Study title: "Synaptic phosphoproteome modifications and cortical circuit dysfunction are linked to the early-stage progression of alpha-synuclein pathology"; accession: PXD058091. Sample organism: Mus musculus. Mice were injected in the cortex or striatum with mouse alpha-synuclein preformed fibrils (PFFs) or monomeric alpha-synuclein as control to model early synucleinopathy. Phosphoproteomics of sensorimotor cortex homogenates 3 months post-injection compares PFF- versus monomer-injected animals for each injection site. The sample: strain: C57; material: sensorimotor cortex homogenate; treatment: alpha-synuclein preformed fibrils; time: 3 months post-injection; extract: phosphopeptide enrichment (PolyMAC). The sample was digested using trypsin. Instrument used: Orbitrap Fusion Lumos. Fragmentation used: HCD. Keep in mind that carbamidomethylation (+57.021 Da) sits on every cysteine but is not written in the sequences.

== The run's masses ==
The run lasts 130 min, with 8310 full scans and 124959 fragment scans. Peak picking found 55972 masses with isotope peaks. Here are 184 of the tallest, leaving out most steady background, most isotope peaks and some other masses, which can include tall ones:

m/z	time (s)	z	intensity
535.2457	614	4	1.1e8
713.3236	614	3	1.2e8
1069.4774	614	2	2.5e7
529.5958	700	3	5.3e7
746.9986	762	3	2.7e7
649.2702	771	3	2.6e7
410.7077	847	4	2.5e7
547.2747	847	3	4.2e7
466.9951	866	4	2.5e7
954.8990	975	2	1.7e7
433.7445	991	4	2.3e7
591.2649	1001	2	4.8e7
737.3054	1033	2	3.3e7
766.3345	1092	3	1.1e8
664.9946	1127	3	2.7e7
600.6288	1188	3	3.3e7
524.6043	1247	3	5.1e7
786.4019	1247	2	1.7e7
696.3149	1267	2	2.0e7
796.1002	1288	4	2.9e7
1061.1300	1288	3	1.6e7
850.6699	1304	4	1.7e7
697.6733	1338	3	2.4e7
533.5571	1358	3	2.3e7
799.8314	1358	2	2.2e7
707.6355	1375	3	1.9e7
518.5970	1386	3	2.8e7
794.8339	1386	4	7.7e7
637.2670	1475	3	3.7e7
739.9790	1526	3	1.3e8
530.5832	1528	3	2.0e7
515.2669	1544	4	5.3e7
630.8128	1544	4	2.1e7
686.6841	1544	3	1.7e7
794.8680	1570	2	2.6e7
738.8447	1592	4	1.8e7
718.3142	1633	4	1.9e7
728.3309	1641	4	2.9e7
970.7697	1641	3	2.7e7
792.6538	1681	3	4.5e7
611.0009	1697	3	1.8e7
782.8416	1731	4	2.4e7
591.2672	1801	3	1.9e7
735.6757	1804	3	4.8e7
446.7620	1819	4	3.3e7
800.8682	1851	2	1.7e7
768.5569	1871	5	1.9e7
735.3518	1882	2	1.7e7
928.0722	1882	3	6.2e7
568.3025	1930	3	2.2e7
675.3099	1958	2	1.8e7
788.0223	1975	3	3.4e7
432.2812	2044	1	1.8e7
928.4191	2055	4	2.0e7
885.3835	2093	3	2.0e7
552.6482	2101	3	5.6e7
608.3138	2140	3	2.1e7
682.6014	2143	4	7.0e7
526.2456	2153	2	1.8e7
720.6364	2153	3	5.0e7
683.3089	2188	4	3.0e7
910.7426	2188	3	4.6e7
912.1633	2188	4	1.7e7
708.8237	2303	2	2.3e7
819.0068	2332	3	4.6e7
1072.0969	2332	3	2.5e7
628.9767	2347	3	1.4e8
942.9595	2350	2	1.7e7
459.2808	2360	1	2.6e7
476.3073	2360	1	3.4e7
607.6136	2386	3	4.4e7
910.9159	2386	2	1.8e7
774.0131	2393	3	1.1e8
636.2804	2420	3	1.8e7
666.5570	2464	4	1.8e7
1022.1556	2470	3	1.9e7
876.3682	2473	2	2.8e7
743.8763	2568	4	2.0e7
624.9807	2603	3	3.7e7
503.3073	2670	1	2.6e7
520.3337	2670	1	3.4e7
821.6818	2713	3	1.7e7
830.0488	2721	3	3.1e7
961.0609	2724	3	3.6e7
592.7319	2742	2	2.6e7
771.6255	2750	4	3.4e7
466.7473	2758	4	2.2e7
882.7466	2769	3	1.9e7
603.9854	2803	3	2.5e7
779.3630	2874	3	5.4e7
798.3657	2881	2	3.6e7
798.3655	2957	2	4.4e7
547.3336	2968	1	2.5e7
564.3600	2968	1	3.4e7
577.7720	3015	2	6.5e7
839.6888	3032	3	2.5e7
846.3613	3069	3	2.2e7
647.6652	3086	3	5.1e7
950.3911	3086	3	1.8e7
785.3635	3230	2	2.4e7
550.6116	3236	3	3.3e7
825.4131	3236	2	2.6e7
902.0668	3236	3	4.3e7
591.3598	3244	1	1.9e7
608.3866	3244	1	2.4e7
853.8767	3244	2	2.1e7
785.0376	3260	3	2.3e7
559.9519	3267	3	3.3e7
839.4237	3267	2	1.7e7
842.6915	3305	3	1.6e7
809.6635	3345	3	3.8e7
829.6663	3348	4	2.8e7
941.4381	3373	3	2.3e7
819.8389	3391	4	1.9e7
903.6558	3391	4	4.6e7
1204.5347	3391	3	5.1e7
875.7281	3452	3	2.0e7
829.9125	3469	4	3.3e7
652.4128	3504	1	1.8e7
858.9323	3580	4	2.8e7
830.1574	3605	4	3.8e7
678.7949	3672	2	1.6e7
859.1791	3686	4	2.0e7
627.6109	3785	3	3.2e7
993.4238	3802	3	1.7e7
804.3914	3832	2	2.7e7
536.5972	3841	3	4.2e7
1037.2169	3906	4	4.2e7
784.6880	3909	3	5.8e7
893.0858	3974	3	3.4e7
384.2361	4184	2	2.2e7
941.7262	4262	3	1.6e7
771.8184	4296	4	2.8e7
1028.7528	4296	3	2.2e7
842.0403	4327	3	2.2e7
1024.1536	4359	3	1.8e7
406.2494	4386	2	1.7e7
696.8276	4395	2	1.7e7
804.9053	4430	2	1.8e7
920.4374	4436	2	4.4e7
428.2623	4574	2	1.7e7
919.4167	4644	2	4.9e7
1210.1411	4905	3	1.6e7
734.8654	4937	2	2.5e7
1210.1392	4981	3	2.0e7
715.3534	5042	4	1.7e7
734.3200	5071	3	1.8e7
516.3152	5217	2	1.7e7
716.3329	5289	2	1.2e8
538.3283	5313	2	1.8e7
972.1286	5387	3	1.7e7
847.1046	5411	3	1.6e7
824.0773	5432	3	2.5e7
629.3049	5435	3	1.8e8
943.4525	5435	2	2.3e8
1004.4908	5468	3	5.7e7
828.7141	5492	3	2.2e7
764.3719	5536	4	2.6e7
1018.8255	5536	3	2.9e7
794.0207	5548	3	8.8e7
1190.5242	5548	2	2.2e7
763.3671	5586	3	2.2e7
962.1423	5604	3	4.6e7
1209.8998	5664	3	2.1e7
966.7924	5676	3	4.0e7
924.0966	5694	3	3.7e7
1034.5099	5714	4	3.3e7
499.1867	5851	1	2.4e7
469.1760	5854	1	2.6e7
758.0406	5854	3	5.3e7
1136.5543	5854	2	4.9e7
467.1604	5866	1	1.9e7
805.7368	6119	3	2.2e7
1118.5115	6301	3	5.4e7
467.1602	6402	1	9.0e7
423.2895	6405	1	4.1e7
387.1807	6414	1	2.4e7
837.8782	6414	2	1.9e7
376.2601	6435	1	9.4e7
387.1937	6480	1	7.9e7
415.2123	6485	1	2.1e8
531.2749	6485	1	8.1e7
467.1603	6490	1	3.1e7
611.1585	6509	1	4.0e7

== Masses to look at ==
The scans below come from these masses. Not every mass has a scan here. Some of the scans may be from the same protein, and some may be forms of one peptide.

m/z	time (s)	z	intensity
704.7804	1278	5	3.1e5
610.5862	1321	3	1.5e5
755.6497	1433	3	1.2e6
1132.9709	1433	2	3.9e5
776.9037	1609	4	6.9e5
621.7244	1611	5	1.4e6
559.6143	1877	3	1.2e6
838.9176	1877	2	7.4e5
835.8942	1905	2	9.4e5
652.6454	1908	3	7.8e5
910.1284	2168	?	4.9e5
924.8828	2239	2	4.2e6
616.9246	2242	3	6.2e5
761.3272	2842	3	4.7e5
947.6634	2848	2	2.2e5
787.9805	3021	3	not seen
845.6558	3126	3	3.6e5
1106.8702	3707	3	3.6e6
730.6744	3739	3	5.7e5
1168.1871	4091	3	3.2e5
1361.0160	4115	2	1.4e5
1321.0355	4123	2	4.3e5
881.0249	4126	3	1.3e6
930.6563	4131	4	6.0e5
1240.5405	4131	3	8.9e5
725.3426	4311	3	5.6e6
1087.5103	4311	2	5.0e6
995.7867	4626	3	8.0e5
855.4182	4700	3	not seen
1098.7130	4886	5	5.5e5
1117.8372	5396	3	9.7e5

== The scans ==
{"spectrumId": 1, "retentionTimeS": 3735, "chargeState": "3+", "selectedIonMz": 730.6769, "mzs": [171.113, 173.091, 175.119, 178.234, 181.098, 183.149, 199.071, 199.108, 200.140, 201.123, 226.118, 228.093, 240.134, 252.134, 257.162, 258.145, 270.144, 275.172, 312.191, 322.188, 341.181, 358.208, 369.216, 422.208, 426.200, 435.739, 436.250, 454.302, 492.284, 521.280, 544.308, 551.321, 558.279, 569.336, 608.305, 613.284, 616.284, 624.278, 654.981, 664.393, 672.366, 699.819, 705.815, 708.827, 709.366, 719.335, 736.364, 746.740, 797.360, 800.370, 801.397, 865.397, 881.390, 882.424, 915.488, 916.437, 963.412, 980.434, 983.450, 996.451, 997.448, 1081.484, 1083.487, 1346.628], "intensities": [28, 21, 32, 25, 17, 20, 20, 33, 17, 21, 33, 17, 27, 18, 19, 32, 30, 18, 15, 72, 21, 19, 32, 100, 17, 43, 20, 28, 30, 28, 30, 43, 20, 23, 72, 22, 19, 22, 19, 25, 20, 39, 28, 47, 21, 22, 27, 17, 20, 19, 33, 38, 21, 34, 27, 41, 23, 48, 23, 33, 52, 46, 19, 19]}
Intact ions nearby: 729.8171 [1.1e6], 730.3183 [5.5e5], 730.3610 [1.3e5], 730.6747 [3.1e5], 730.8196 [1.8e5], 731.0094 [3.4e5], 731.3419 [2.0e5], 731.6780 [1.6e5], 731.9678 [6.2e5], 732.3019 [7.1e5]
Ion assignments: 275.172 y2; 422.208 y3; 521.280 y4; 608.305 y5; 736.364 y6; 865.397 y7; 980.434 y8; 1081.484 y9; 312.191 b3; 569.336 b6; 257.162 y2-H2O; 258.145 y2-NH3; 358.208 y3-CH4SO; 544.308 y5-CH4SO; 672.366 y6-CH4SO; 719.335 y6-NH3; 916.437 y8-CH4SO; 963.412 y8-NH3; 624.278 y11-H3PO4(2+); 705.815 y12-H3PO4(2+); 551.321 b6-H2O; 664.393 b7-H2O; 183.149 a2; 252.134 PTA-H2O internal; 270.144 PTA internal; 369.216 PTAV internal
Putative peptide: LPTAVSLYS[+79.9663]PTDEQSVM[+15.9949]QK
Conf.: almost certain, 98%

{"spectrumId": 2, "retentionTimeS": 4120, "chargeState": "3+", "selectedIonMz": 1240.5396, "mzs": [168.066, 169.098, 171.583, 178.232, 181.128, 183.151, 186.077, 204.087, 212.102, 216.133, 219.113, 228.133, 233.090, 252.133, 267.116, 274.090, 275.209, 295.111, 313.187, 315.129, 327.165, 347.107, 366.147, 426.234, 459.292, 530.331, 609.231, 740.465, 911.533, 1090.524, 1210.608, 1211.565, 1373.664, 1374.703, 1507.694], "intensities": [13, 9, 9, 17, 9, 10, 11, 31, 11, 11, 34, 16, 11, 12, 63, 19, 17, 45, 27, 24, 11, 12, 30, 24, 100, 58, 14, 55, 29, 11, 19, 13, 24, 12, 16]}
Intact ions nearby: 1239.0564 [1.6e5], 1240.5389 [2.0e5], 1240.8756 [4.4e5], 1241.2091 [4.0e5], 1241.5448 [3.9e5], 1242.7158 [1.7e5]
Ion assignments: 275.209 y2; 459.292 y4; 530.331 y5; 740.465 y7; 911.533 y9; 295.111 b2; 366.147 b3; 609.231 b5; 1210.608 y12-H3PO4; 1373.664 y13-H3PO4; 267.116 a2; 169.098 AP internal; 212.102 NP internal; 216.133 SK internal; 228.133 VQ internal; 313.187 PSK internal; 315.129 AEN internal; 327.165 PTAG internal; 426.234 PTAGV internal
Putative peptide: YMAENPTAGVVQEEEEDNLEYDS[+79.9663]DGNPIAPSKK
Conf.: highly likely, 90%

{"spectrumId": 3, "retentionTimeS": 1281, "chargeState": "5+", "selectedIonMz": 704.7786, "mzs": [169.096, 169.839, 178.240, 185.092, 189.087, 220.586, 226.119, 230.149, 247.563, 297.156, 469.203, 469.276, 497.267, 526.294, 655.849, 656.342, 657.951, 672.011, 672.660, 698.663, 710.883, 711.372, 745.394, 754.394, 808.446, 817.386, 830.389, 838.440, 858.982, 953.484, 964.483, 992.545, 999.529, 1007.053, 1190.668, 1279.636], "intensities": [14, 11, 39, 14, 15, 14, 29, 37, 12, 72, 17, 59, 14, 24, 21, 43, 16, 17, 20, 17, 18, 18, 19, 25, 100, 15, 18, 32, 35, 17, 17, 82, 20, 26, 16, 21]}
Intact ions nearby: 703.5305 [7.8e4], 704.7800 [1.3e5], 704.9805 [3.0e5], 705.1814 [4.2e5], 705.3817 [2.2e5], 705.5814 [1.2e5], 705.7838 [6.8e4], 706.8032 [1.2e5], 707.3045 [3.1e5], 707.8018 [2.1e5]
Ion assignments: 469.276 y5; 992.545 y10; 808.446 y16(2+); 858.982 y17(2+); 1007.053 y20(2+); 230.149 b2; 526.294 b5; 710.883 b14(2+); 754.394 b15(2+); 838.440 b17(2+); 745.394 b15-H2O(2+); 169.096 AP internal; 185.092 PS internal; 226.119 PQ internal; 297.156 PQA internal
Putative peptide: TKPQAPGTAKPSQQSPAQTPAQQAKPVAQQPGPAK
Conf.: highly likely, 90%

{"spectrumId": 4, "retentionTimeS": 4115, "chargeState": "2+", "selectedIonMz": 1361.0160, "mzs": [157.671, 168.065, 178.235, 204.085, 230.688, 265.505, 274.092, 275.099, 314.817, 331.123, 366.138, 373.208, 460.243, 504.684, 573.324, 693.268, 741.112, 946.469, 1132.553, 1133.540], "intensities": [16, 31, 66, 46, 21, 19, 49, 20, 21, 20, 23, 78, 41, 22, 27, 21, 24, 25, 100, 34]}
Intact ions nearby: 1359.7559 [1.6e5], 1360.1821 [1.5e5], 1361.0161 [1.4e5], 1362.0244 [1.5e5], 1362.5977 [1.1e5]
Ion assignments: nothing assigned
Putative peptide: unidentified

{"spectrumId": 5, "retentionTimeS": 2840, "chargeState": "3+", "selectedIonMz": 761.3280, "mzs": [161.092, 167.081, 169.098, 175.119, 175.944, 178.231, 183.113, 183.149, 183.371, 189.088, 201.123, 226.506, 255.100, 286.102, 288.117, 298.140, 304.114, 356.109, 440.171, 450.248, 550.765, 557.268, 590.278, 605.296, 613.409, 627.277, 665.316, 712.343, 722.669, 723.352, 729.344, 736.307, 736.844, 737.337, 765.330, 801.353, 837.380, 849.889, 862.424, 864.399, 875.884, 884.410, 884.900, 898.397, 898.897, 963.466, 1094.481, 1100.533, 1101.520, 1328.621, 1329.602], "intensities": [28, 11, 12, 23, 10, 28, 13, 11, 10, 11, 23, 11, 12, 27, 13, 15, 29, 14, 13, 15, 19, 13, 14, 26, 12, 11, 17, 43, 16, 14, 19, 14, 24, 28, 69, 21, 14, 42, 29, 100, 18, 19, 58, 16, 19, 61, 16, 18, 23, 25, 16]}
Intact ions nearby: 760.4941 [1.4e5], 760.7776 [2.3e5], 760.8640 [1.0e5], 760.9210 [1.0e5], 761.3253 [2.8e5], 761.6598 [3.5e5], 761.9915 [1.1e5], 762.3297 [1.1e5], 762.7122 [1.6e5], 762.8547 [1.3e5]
Ion assignments: 175.119 y1; 605.296 y5; 765.330 y6; 864.399 y7; 963.466 y8; 1100.533 y9; 550.765 y9(2+); 1328.621 y11; 736.844 y13(2+); 801.353 y14(2+); 849.889 y15(2+); 189.088 b2; 304.114 b3; 286.102 b3-H2O; 161.092 a2
Putative peptide: TSDLS[+79.9663]PEGSPMHVVCSQQSR
Conf.: almost certain, 99%

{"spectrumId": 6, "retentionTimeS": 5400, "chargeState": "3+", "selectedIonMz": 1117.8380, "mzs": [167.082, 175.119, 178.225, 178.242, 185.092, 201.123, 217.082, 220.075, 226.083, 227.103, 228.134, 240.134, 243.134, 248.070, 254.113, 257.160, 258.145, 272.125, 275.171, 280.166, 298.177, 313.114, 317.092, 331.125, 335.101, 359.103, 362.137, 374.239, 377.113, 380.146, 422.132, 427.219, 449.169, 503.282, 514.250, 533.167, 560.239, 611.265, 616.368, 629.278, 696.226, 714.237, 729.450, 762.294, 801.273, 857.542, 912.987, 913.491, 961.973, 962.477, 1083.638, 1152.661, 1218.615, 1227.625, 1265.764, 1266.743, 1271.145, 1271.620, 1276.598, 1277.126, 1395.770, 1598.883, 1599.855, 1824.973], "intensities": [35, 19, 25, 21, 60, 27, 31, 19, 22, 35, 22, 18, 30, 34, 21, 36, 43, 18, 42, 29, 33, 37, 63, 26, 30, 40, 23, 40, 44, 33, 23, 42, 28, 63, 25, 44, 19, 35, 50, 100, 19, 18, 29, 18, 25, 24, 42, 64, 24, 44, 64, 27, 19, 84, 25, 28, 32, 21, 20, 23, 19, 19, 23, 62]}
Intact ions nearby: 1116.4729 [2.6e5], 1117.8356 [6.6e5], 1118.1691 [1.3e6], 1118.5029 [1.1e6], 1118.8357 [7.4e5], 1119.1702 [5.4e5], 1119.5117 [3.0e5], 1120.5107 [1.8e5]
Ion assignments: 275.171 y2; 374.239 y3; 503.282 y4; 616.368 y5; 729.450 y6; 857.542 y7; 1083.638 y9; 961.973 y16(2+); 335.101 b3; 422.132 b4; 714.237 b6; 801.273 b7; 257.160 y2-H2O; 258.145 y2-NH3; 1152.661 y10-H3PO4; 1598.883 y14-H3PO4; 1824.973 y16-H3PO4; 912.987 y16-H3PO4(2+); 317.092 b3-H2O; 533.167 b5-H2O; 696.226 b6-H2O; 254.113 SPS-H2O internal; 272.125 SPS internal; 280.166 PSI-H2O internal; 298.177 PSI internal; 359.103 CSE-H2O internal; 362.137 SEY-H2O internal; 377.113 CSE internal; 380.146 SEY internal; 427.219 PSIE internal; 514.250 PSIES internal; 629.278 PSIESD internal; 913.491 y16-H3PO4(2+) 13C; 962.477 y16(2+) 13C
Putative peptide: SSCSEYSPSIESDPEGFEIS[+79.9663]PEKIIEVQK
Conf.: almost certain, 99%

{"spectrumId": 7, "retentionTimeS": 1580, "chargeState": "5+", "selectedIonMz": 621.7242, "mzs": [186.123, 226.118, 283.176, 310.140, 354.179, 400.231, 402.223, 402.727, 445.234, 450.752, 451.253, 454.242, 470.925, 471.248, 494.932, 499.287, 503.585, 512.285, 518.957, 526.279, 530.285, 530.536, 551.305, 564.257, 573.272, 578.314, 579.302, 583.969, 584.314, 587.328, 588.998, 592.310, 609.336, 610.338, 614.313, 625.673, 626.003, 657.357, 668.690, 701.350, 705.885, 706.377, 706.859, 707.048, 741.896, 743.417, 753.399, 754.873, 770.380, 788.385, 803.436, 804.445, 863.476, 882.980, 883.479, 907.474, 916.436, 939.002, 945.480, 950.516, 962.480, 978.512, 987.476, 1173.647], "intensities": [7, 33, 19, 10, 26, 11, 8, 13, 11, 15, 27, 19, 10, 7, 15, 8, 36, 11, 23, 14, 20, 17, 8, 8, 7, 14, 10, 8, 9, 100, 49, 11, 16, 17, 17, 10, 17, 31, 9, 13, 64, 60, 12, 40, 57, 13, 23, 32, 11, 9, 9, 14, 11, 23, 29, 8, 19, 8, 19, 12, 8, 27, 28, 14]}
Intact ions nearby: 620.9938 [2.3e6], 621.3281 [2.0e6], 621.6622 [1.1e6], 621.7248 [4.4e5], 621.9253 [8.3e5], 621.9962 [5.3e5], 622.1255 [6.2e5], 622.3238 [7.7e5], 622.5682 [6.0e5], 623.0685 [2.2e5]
Ion assignments: 863.476 y8; 1173.647 y11; 587.328 y11(2+); 741.896 y14(2+); 494.932 y14(3+); 882.980 y17(2+); 499.287 b4; 614.313 b5; 701.350 b6; 788.385 b7; 916.436 b8; 987.476 b9; 530.285 y10-NH3(2+); 770.380 b7-H2O; 283.176 PGK internal; 310.140 PPD internal; 354.179 PQQ internal; 592.310 PGKPPD internal; 883.479 y17(2+) 13C
Putative peptide: KQELDSSQAPQQPGKPPDPGRPPQHGLSK
Conf.: highly likely, 90%

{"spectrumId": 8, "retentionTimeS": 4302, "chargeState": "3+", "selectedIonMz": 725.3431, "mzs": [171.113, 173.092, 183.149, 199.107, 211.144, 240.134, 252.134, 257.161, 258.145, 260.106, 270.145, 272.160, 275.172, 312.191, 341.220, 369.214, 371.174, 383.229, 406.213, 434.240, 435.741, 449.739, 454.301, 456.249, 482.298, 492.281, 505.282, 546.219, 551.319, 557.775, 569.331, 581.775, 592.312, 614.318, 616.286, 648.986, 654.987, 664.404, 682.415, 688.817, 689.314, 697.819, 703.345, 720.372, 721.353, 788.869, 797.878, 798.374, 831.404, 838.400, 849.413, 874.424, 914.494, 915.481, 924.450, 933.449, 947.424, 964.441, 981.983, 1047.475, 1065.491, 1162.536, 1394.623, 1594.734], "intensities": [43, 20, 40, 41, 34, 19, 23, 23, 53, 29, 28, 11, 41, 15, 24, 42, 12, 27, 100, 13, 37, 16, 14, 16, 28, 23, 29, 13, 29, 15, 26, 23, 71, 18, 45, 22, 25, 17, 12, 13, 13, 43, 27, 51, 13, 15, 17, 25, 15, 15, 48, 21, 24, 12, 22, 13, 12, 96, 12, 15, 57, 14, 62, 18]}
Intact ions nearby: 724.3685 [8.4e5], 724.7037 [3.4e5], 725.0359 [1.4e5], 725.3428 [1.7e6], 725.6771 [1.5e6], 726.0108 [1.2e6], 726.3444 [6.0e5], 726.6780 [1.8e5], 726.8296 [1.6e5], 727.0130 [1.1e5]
Compared with scan 1, this peptide measures about 16.00 Da lighter. The peaks in common include scan 1's b3, b6 and y2. Shifted by that mass: scan 1's y3 to 406.213, y4 to 505.282, y5 to 592.312, y6 to 720.372, y7 to 849.413.
Ion assignments: 275.172 y2; 406.213 y3; 505.282 y4; 592.312 y5; 720.372 y6; 849.413 y7; 964.441 y8; 1065.491 y9; 1162.536 y10; 581.775 y10(2+); 211.144 b2; 312.191 b3; 383.229 b4; 482.298 b5; 569.331 b6; 682.415 b7; 257.161 y2-H2O; 258.145 y2-NH3; 703.345 y6-NH3; 831.404 y7-H2O; 947.424 y8-NH3; 1047.475 y9-H2O; 616.286 y11-H3PO4(2+); 1394.623 y12-H3PO4; 697.819 y12-H3PO4(2+); 1594.734 y14-H3PO4; 797.878 y14-H3PO4(2+); 933.449 y17-H3PO4(2+); 981.983 y18-H3PO4(2+); 551.319 b6-H2O; 664.404 b7-H2O; 914.494 b9-H3PO4; 183.149 a2; 454.301 a5; 171.113 AV internal; 173.092 TA internal; 199.107 PT internal; 252.134 PTA-H2O internal; 260.106 MQ internal; 270.145 PTA internal; 272.160 TAV internal; 369.214 PTAV internal; 456.249 PTAVS internal; 798.374 y14-H3PO4(2+) 13C
Putative peptide: LPTAVSLYS[+79.9663]PTDEQSVMQK
Conf.: almost certain, 99%

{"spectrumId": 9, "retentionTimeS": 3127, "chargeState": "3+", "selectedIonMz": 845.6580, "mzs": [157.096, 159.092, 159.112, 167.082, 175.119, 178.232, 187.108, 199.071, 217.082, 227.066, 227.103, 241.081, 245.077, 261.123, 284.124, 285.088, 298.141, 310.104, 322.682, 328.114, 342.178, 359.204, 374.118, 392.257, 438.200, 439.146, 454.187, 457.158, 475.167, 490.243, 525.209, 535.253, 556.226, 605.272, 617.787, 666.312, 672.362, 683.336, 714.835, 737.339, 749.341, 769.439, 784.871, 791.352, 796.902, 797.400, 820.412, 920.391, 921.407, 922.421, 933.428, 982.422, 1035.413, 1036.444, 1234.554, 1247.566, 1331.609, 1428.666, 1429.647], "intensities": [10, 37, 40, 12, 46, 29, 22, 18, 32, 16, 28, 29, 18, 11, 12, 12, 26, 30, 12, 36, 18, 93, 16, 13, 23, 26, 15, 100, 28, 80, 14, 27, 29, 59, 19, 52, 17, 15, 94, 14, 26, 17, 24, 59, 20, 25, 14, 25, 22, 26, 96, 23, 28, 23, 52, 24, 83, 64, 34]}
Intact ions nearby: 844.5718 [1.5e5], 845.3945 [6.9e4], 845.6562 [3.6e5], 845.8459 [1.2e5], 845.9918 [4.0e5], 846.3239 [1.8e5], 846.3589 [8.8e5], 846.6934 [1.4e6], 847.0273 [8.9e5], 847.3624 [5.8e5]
Ion assignments: 175.119 y1; 359.204 y3; 490.243 y4; 605.272 y5; 791.352 y6; 920.391 y7; 1035.413 y8; 187.108 b2; 342.178 y3-NH3; 284.124 b3-H2O; 159.112 a2; 159.092 imm W
Putative peptide: SVDTS[+79.9663]VQTDDEDQDEWDMPSR
Conf.: about even, 40%
Runners-up: SVDT[+79.9663]SVQTDDEDQDEWDMPSR, less likely, 20%; SVDTSVQT[+79.9663]DDEDQDEWDMPSR, less likely, 15%; S[+79.9663]VDTSVQTDDEDQDEWDMPSR, less likely, 10%

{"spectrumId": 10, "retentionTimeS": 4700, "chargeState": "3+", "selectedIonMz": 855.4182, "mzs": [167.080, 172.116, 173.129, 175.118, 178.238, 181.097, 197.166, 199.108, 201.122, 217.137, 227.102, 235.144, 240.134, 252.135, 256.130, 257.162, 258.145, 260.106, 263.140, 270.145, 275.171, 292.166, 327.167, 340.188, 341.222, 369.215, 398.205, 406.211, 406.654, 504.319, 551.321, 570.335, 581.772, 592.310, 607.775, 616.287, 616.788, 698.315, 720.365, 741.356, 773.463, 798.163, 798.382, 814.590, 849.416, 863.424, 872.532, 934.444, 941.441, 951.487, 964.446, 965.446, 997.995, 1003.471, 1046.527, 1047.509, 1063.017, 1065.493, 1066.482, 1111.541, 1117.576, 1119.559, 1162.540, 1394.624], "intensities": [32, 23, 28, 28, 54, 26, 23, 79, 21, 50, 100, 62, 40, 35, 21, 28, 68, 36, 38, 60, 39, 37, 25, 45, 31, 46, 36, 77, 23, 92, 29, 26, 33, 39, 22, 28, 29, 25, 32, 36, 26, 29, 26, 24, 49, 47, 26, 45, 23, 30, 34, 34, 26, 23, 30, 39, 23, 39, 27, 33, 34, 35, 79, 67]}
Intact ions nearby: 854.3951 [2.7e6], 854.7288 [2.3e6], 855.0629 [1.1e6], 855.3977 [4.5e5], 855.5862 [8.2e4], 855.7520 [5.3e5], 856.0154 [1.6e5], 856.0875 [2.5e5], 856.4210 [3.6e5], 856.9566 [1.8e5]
Against scan 8, this peptide measures about 390.23 Da heavier. Recurring here: that scan's y3, y5, y6, y7, y8, y9, y10 and y10(2+). Moved by the same mass: that scan's b4 to 773.463 (b7 here), b5 to 872.532 (b8 here).
Ion assignments: 275.171 y2; 406.211 y3; 592.310 y5; 720.365 y6; 849.416 y7; 964.446 y8; 1065.493 y9; 1162.540 y10; 581.772 y10(2+); 263.140 b2; 504.319 b4; 773.463 b7; 872.532 b8; 257.162 y2-H2O; 258.145 y2-NH3; 616.287 y11-H3PO4(2+); 1394.624 y12-H3PO4; 235.144 a2; 252.135 PTA-H2O internal; 270.145 PTA internal; 369.215 PTAV internal; 616.788 y11-H3PO4(2+) 13C; 965.446 y8 13C
Putative peptide: VYKLPTAVSLYS[+79.9663]PTDEQSVMQK
Conf.: highly likely, 85%
Runners-up: VYKLPTAVS[+79.9663]LYSPTDEQSVMQK, less likely, 10%

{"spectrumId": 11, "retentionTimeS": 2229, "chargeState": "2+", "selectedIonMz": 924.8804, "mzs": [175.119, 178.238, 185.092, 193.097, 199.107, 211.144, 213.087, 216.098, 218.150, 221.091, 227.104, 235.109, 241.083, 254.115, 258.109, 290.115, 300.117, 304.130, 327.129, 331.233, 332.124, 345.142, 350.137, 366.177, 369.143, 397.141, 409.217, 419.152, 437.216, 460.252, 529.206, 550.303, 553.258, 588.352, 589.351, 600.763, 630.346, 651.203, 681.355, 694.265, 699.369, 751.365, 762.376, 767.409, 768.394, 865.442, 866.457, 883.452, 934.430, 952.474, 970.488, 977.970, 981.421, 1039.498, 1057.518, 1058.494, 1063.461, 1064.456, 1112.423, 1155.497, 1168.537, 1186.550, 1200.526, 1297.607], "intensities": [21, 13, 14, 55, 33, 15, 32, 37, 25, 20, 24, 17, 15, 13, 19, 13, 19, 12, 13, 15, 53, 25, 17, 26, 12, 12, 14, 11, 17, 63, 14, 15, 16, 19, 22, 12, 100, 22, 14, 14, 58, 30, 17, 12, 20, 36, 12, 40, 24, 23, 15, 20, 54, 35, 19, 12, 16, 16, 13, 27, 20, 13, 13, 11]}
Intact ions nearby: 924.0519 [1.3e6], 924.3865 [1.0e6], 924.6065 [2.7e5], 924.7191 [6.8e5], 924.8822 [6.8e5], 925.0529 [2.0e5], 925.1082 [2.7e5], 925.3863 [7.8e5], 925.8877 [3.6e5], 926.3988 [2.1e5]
Ion assignments: 218.150 y2; 331.233 y3; 630.346 y6; 981.421 y9; 1155.497 y11; 350.137 b3; 694.265 b6; 699.369 y7-H3PO4; 883.452 y9-H3PO4; 970.488 y10-H3PO4; 1057.518 y11-H3PO4; 1186.550 y12-H3PO4; 332.124 b3-H2O; 419.152 b4-H2O; 300.117 PSD internal; 327.129 SQE-H2O internal; 345.142 SQE internal; 651.203 PSS[+79.9663]PSD internal
Putative peptide: DSFSQESSPSS[+79.9663]PSDLAK
Conf.: highly likely, 90%
Runners-up: DSFSQESSPS[+79.9663]SPSDLAK, less likely, 5%

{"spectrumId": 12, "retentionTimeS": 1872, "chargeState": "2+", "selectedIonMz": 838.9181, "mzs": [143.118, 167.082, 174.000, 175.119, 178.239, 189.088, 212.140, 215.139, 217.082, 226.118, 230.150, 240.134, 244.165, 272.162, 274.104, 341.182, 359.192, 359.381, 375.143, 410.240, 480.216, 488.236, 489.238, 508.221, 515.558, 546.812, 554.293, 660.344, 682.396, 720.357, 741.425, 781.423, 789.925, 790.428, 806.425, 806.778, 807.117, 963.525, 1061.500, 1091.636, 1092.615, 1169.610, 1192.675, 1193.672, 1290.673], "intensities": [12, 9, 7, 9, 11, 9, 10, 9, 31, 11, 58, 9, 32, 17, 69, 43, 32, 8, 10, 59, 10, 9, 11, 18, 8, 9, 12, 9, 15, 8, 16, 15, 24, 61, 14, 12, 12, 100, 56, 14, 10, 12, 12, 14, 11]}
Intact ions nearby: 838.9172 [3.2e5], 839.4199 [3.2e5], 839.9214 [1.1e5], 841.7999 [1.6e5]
Ion assignments: 244.165 y2; 508.221 y4; 1061.500 y9; 217.082 b2; 274.104 b3; 488.236 b5; 1169.610 b11; 410.240 y4-H3PO4; 963.525 y9-H3PO4; 1192.675 y11-H3PO4; 189.088 a2; 789.925 p-H3PO4(2+); 212.140 TK-H2O internal; 215.139 IT internal; 226.118 QP internal; 230.150 TK internal; 272.162 GIT internal; 554.293 PSLQQ internal; 1193.672 y11-H3PO4 13C
Putative peptide: SEGITKPSLQQPS[+79.9663]PK
Conf.: almost certain, 99%

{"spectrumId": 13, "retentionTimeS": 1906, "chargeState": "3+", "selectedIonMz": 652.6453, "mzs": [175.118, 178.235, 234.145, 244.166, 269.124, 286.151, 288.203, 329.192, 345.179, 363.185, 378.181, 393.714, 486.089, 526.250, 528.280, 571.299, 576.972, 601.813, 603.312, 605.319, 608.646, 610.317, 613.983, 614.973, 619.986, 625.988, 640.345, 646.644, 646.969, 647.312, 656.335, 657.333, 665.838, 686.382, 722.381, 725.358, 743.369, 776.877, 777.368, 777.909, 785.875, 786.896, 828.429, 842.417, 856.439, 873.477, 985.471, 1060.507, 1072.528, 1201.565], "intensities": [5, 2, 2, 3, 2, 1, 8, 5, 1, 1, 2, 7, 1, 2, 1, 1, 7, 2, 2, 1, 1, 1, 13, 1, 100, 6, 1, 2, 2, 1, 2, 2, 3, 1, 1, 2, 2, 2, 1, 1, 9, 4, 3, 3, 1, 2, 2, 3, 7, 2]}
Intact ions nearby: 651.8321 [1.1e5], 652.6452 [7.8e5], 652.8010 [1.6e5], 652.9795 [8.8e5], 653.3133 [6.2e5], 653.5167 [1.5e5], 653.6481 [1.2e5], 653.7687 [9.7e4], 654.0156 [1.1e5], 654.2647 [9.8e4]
Ion assignments: 175.118 y1; 288.203 y2; 378.181 y6(2+); 286.151 b2; 528.280 b4; 656.335 b5; 743.369 b6; 1072.528 b9; 1201.565 b10; 329.192 y6-H3PO4(2+); 393.714 y7-H3PO4(2+); 601.813 y11-H3PO4(2+); 665.838 y12-H3PO4(2+); 722.381 y13-H3PO4(2+); 786.896 y14-H3PO4(2+); 269.124 b2-NH3; 725.358 b6-H2O; 363.185 b6-H2O(2+); 785.875 b14-H3PO4(2+); 842.417 b15-H3PO4(2+); 619.986 p-H3PO4(3+); 646.644 p-H2O(3+); 646.969 p-NH3(3+)
Putative peptide: EREIQSITDES[+79.9663]RGSIR
Conf.: about even, 50%
Runners-up: EREIQSITDESRGS[+79.9663]IR, about even, 45%

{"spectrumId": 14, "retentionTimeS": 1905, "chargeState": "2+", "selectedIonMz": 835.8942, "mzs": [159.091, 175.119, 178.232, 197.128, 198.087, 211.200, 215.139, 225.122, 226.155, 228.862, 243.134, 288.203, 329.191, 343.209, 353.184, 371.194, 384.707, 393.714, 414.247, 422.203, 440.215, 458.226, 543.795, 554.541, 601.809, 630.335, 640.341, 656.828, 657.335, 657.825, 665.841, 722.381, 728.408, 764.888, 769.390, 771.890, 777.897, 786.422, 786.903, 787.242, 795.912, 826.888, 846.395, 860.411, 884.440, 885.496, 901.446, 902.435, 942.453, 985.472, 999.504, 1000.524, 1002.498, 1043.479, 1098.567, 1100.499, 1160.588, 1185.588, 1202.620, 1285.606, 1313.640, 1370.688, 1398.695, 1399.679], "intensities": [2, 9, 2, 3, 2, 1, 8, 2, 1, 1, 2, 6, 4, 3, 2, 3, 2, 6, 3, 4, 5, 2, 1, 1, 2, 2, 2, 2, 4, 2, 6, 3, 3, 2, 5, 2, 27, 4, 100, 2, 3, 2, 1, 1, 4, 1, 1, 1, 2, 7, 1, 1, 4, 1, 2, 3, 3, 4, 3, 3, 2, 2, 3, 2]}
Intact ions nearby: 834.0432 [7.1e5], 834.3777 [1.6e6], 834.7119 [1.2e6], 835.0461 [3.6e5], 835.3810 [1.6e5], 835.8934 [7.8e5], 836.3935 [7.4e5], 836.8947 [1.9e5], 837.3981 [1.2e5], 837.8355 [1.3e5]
Ion assignments: 175.119 y1; 288.203 y2; 243.134 b2; 371.194 b3; 458.226 b4; 414.247 y4-H3PO4; 786.422 y7-H3PO4; 393.714 y7-H3PO4(2+); 901.446 y8-H3PO4; 1002.498 y9-H3PO4; 1202.620 y11-H3PO4; 601.809 y11-H3PO4(2+); 665.841 y12-H3PO4(2+); 722.381 y13-H3PO4(2+); 225.122 b2-H2O; 353.184 b3-H2O; 440.215 b4-H2O; 1285.606 b12-H3PO4; 1398.695 b13-H3PO4; 215.139 a2; 786.903 p-H3PO4(2+); 826.888 p-H2O(2+)
Putative peptide: EIQSITDESRGS[+79.9663]IR
Conf.: more likely than not, 70%
Runners-up: EIQSITDES[+79.9663]RGSIR, less likely, 25%

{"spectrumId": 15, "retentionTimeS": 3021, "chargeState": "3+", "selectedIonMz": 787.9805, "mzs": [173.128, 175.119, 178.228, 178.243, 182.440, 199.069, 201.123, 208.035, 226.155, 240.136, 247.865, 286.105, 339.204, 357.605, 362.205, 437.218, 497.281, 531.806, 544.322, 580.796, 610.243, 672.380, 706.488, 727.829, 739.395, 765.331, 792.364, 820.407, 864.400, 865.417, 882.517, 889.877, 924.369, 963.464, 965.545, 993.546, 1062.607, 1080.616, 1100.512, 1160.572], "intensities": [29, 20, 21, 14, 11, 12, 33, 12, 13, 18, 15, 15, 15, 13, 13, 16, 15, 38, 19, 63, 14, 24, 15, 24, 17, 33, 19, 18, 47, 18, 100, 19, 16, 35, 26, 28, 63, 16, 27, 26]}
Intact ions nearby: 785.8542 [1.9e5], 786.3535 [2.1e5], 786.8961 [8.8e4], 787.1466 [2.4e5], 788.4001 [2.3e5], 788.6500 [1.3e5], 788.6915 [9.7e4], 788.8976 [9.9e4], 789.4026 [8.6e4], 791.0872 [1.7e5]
Against scan 5, this peptide measures about 79.96 Da heavier. Recurring here: scan 5's y1, y6, y7, y8 and y9. Moved by the same mass, divided by the ion's charge: that scan's y15(2+) to 889.877.
Ion assignments: 175.119 y1; 765.331 y6; 864.400 y7; 963.464 y8; 1100.512 y9; 889.877 y15(2+); 727.829 y13-H3PO4(2+); 792.364 y14-H3PO4(2+); 924.369 y16-H3PO4(2+); 286.105 b3-H2O
Putative peptide: TSDLS[+79.9663]PEGS[+79.9663]PMHVVCSQQSR
Conf.: more likely than not, 65%
Runners-up: TS[+79.9663]DLSPEGS[+79.9663]PMHVVCSQQSR, less likely, 15%; T[+79.9663]SDLSPEGS[+79.9663]PMHVVCSQQSR, less likely, 5%

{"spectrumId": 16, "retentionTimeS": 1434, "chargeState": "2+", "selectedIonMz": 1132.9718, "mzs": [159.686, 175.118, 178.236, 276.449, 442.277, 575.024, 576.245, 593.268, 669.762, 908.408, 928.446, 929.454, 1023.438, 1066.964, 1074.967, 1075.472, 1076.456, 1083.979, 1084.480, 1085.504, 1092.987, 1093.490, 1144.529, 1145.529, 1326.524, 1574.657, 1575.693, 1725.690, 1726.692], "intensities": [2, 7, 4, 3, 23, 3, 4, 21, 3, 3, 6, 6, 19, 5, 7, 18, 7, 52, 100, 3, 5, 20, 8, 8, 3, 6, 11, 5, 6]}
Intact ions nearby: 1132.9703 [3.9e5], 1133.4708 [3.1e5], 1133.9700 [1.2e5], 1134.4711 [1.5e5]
Ion assignments: 175.118 y1; 442.277 y4; 593.268 b5; 908.408 b8; 1023.438 b9; 1326.524 b12; 1144.529 y11-H3PO4; 576.245 b5-NH3; 1725.690 b16-H3PO4; 1083.979 p-H3PO4(2+); 1084.480 p-H3PO4(2+) 13C; 1145.529 y11-H3PO4 13C; 1726.692 b16-H3PO4 13C
Putative peptide: RASYDSVEDSSESENS[+79.9663]PVAR
Conf.: more likely than not, 75%
Runners-up: RASYDSVEDSSES[+79.9663]ENSPVAR, less likely, 10%

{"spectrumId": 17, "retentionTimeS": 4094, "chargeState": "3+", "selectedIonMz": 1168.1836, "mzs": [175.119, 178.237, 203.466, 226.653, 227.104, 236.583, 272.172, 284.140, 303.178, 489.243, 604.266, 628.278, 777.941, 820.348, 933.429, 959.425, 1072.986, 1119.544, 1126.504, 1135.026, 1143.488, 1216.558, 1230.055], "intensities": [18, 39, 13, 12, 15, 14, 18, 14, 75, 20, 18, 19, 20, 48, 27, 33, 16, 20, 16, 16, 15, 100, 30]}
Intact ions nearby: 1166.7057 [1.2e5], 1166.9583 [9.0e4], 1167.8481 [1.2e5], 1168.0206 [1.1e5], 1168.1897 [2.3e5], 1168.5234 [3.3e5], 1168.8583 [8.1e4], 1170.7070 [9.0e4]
Ion assignments: 175.119 y1; 303.178 y2; 489.243 y4; 604.266 y5; 820.348 y7; 933.429 y8; 1216.558 y10; 1143.488 b21(2+); 227.104 PE internal; 284.140 PW internal
Putative peptide: GKET[+79.9663]PEPLVEEGPQSPEGESQPWLTDDADQR selected as M+1
Conf.: less likely, 30%
Runners-up: GKETPEPLVEEGPQS[+79.9663]PEGESQPWLTDDADQR selected as M+1, less likely, 20%; GKETPEPLVEEGPQSPEGES[+79.9663]QPWLTDDADQR selected as M+1, less likely, 5%

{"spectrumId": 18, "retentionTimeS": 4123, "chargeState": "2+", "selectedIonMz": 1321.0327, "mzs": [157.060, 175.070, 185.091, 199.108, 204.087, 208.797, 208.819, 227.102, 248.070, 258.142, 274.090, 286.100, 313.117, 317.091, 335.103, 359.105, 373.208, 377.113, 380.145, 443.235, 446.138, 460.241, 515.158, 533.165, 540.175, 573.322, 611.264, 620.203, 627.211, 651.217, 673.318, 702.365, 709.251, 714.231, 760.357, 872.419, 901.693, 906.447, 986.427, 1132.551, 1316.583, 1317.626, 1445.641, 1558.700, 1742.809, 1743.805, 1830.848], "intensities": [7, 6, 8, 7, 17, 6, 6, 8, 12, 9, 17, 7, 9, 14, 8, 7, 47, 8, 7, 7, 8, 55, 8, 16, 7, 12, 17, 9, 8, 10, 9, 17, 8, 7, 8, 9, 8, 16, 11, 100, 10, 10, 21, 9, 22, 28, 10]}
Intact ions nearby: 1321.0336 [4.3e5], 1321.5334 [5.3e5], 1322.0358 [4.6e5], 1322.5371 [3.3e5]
Ion assignments: 373.208 y3; 460.241 y4; 573.322 y5; 702.365 y6; 906.447 y8; 1132.551 y10; 175.070 b2; 335.103 b3; 714.231 b6; 258.142 y2-H2O; 1316.583 y12-H3PO4; 1445.641 y13-H3PO4; 1558.700 y14-H3PO4; 1742.809 y16-H3PO4; 157.060 b2-H2O; 317.091 b3-H2O; 533.165 b5-H2O; 185.091 SP internal; 199.108 PE-CO internal; 227.102 PE internal; 248.070 SC internal; 377.113 CSE internal; 380.145 SEY internal; 540.175 CSEY internal; 673.318 PEGFEI internal; 1743.805 y16-H3PO4 13C
Putative peptide: SSCSEYSPSIES[+79.9663]DPEGFEISPEK
Conf.: almost certain, 99%

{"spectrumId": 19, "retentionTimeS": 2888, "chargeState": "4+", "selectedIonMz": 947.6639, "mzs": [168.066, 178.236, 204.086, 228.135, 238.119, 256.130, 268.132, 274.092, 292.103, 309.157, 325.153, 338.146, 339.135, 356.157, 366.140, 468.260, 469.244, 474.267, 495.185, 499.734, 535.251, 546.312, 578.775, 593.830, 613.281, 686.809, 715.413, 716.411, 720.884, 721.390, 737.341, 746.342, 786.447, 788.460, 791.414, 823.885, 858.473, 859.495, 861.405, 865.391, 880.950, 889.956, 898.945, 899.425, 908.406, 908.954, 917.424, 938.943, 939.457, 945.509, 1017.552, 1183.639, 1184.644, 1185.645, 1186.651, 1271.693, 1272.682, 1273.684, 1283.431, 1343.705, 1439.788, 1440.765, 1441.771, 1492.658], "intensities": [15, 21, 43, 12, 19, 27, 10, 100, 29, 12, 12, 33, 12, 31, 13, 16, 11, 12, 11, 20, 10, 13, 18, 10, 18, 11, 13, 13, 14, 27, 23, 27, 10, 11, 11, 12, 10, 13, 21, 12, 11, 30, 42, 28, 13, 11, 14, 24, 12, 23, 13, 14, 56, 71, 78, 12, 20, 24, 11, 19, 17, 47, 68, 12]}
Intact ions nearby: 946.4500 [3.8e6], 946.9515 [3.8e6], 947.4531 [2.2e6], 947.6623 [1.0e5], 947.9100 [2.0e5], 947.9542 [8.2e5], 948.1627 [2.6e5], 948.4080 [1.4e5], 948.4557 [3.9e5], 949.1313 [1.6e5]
Ion assignments: 468.260 y4; 1283.431 y11; 495.185 y13(3+); 861.405 b9; 499.734 b10(2+); 535.251 b11(2+); 578.775 b12(2+); 746.342 b15(2+); 917.424 b19(2+); 613.281 b13-H2O(2+); 686.809 b14-H2O(2+); 737.341 b15-H2O(2+); 865.391 b18-NH3(2+); 908.406 b19-H2O(2+)
Putative peptide: SRGEGSSSLHASSFTPGTSPTSVSSLDEDSDSS[+79.9663]PSHK
Conf.: about even, 40%
Runners-up: SRGEGSSSLHASSFTPGTSPTSVSSLDEDS[+79.9663]DSSPSHK, less likely, 10%; SRGEGSSSLHASS[+79.9663]FTPGTSPTSVSSLDEDSDSSPSHK, less likely, 10%; SRGEGSSSLHASSFTPGTSPTSVSSLDEDSDS[+79.9663]SPSHK, less likely, 10%

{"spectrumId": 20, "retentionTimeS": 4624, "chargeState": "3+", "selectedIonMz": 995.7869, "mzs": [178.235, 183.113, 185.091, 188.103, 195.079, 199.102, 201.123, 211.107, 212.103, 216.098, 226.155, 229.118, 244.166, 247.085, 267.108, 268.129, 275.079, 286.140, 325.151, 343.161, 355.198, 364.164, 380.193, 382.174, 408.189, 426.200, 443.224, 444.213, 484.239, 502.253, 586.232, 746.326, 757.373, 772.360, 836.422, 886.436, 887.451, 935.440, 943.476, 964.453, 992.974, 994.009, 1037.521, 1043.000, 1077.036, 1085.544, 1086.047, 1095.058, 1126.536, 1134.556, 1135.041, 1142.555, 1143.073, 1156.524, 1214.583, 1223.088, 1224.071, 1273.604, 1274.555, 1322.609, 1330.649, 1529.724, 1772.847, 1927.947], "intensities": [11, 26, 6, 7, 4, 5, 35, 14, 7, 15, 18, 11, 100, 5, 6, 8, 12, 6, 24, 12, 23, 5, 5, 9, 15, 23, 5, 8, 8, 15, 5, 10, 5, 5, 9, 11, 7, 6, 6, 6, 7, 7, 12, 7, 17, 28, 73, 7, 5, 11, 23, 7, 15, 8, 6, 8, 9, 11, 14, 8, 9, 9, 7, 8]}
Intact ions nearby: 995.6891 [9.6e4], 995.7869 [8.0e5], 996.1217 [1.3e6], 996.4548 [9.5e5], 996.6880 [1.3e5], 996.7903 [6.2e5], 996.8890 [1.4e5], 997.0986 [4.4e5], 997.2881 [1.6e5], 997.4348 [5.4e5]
Ion assignments: 244.166 y2; 502.253 y4; 746.326 y6; 1330.649 y11; 935.440 y16(2+); 1134.556 y20(2+); 229.118 b2; 343.161 b3; 444.213 b4; 1274.555 b12; 226.155 y2-H2O; 355.198 y3-H2O; 484.239 y4-H2O; 1156.524 y10-H2O; 886.436 y16-H3PO4(2+); 1085.544 y20-H3PO4(2+); 1142.555 y21-H3PO4(2+); 211.107 b2-H2O; 325.151 b3-H2O; 426.200 b4-H2O; 586.232 b5-H2O; 1322.609 b24-H3PO4(2+); 201.123 a2; 185.091 PS internal; 188.103 NT-CO internal; 212.103 NP internal; 216.098 NT internal; 247.085 CN-CO internal; 268.129 PST-H2O internal; 275.079 CN internal; 286.140 PST internal
Putative peptide: EVNTCNPSTITGTLS[+79.9663]RLSLDEDEEPK
Conf.: less likely, 30%
Runners-up: EVNTCNPSTIT[+79.9663]GTLSRLSLDEDEEPK, less likely, 25%; EVNTCNPSTITGT[+79.9663]LSRLSLDEDEEPK, less likely, 15%; EVNTCNPSTITGTLSRLS[+79.9663]LDEDEEPK, less likely, 15%

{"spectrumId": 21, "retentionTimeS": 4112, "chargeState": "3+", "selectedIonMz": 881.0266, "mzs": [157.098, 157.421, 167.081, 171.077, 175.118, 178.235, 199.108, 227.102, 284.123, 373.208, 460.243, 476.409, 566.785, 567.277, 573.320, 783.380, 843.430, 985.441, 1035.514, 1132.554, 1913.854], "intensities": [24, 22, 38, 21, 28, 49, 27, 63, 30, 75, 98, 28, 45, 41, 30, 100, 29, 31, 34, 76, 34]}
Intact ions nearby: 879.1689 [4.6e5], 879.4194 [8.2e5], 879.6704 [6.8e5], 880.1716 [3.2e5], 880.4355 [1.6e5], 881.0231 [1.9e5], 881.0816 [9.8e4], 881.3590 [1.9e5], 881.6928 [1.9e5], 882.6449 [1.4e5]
Ion assignments: 373.208 y3; 460.243 y4; 573.320 y5; 1035.514 y9; 1132.554 y10; 566.785 y10(2+); 284.123 PEG internal
Putative peptide: SSCSEYS[+79.9663]PSIESDPEGFEISPEK
Conf.: less likely, 25%
Runners-up: S[+79.9663]SCSEYSPSIESDPEGFEISPEK, less likely, 10%; SSCSEYSPS[+79.9663]IESDPEGFEISPEK, less likely, 5%; SSCS[+79.9663]EYSPSIESDPEGFEISPEK, less likely, 5%

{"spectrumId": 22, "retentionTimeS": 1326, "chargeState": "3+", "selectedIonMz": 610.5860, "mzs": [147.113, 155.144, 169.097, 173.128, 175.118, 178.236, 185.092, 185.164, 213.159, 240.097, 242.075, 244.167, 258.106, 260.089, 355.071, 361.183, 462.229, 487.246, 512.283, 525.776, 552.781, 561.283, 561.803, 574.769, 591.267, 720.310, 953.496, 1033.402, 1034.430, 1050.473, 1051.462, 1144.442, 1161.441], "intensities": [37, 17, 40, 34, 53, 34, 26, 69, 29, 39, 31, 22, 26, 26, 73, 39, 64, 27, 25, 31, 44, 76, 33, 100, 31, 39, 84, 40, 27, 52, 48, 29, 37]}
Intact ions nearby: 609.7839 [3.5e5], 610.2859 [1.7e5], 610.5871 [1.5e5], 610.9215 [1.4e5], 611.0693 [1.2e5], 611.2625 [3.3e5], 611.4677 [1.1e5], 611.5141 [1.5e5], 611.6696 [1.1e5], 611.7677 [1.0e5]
Ion assignments: 175.118 y1; 361.183 y3; 462.229 y4; 591.267 y5; 720.310 y6; 213.159 b2; 1033.402 y9-H3PO4; 185.164 a2; 242.075 DSG-H2O internal; 260.089 DSG internal
Putative peptide: IVDSGVQT[+79.9663]DDEETADR
Conf.: highly likely, 90%

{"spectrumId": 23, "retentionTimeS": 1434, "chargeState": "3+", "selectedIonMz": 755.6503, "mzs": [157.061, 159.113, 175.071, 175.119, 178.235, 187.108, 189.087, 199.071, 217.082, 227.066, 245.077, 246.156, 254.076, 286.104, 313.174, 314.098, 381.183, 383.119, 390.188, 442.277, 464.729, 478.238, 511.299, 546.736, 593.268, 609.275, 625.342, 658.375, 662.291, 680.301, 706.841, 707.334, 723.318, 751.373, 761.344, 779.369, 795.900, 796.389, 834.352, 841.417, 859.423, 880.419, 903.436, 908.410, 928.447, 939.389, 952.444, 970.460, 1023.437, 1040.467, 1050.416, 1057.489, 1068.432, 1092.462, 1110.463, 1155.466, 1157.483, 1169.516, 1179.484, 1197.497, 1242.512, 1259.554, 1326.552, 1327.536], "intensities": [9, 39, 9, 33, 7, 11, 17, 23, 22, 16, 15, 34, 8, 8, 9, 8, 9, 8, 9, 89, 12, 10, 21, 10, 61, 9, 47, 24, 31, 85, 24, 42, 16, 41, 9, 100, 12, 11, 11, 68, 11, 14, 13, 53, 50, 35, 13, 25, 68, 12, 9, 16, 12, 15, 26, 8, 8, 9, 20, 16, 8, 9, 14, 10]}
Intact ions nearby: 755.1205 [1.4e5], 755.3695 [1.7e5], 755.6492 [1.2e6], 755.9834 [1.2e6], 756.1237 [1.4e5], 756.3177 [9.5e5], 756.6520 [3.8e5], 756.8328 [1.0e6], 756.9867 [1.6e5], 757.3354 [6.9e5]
Ion assignments: 175.119 y1; 246.156 y2; 442.277 y4; 609.275 y5; 723.318 y6; 939.389 y8; 1068.432 y9; 1155.466 y10; 1242.512 y11; 478.238 b4; 593.268 b5; 680.301 b6; 779.369 b7; 390.188 b7(2+); 908.410 b8; 1023.437 b9; 1110.463 b10; 1197.497 b11; 1326.552 b12; 511.299 y5-H3PO4; 625.342 y6-H3PO4; 313.174 y6-H3PO4(2+); 834.352 y7-H2O; 841.417 y8-H3PO4; 970.460 y9-H3PO4; 1050.416 y9-H2O; 1057.489 y10-H3PO4; 1259.554 y12-H3PO4; 662.291 b6-H2O; 381.183 b7-H2O(2+); 1092.462 b10-H2O; 546.736 b10-H2O(2+); 1179.484 b11-H2O; 751.373 a7; 880.419 a8; 157.061 SS-H2O internal; 159.113 SV-CO internal; 175.071 SS internal; 187.108 SV internal; 189.087 SE-CO internal; 199.071 SE-H2O internal; 217.082 SE internal; 227.066 ED-H2O internal; 245.077 ED internal
Putative peptide: RASYDSVEDSSESENS[+79.9663]PVAR
Conf.: almost certain, 99%

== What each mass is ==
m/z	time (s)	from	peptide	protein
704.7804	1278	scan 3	TKPQAPGTAKPSQQSPAQTPAQQAKPVAQQPGPAK	Pclo
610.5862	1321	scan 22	IVDSGVQT[+79.9663]DDEETADR	Pclo
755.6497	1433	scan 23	RASYDSVEDSSESENS[+79.9663]PVAR	Pclo
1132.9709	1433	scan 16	RASYDSVEDSSESENS[+79.9663]PVAR (site uncertain)	Pclo
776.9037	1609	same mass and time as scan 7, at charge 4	KQELDSSQAPQQPGKPPDPGRPPQHGLSK	Pclo
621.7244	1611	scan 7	KQELDSSQAPQQPGKPPDPGRPPQHGLSK	Pclo
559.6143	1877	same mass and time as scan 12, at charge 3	SEGITKPSLQQPS[+79.9663]PK	Pclo
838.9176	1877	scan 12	SEGITKPSLQQPS[+79.9663]PK	Pclo
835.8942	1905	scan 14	EIQSITDESRGS[+79.9663]IR (site uncertain)	Slc12a5
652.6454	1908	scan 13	EREIQSITDES[+79.9663]RGSIR (site uncertain)	Slc12a5
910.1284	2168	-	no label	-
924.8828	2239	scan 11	DSFSQESSPSS[+79.9663]PSDLAK (site uncertain)	Pclo
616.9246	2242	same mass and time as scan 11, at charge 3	DSFSQESSPSS[+79.9663]PSDLAK (site uncertain)	Pclo
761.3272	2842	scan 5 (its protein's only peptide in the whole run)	TSDLS[+79.9663]PEGSPMHVVCSQQSR	Scyl3 (rests on one peptide)
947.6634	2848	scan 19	SRGEGSSSLHASSFTPGTSPTSVSSLDEDSDSS[+79.9663]PSHK (only a guess)	Pclo, if the peptide is right
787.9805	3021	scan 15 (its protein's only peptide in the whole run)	TSDLS[+79.9663]PEGS[+79.9663]PMHVVCSQQSR (site uncertain)	Scyl3 (rests on one peptide)
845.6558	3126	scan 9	SVDTS[+79.9663]VQTDDEDQDEWDMPSR (site uncertain)	Pclo
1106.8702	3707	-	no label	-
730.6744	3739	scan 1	LPTAVSLYS[+79.9663]PTDEQSVM[+15.9949]QK	Pclo
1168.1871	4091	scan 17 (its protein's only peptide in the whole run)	GKET[+79.9663]PEPLVEEGPQSPEGESQPWLTDDADQR selected as M+1 (only a guess)	Cracd, if the peptide is right (rests on one peptide)
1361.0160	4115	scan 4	no label	-
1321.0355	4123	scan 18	SSCSEYSPSIES[+79.9663]DPEGFEISPEK	Pclo
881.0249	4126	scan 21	SSCSEYS[+79.9663]PSIESDPEGFEISPEK (only a guess)	Pclo, if the peptide is right
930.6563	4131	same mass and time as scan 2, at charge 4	YMAENPTAGVVQEEEEDNLEYDS[+79.9663]DGNPIAPSKK	Ddx42
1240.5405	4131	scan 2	YMAENPTAGVVQEEEEDNLEYDS[+79.9663]DGNPIAPSKK	Ddx42
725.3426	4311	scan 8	LPTAVSLYS[+79.9663]PTDEQSVMQK	Pclo
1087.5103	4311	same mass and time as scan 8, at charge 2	LPTAVSLYS[+79.9663]PTDEQSVMQK	Pclo
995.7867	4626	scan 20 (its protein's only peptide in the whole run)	EVNTCNPSTITGTLS[+79.9663]RLSLDEDEEPK (site uncertain)	Adgrb2 (rests on one peptide)
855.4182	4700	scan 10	VYKLPTAVSLYS[+79.9663]PTDEQSVMQK (site uncertain)	Pclo
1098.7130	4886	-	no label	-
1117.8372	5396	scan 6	SSCSEYSPSIESDPEGFEIS[+79.9663]PEKIIEVQK	Pclo

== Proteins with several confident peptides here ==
- Scans 1, 3, 6, 7, 8, 9, 10, 11, 12, 16, 18, 22 and 23: 11 peptides of Protein piccolo (Pclo, Q9QYX7). These scans cover residues 81-109, 200-214, 244-278, 1331-1347, 1442-1461, 1789-1839, 3369-3384 and 3396-3416 of its 5068 residues. Scans 19 and 21 may belong here too.
- Scans 13 and 14: 2 peptides of Solute carrier family 12 member 5 (Slc12a5, Q91V14). These scans cover residues 950-965 of its 1138 residues.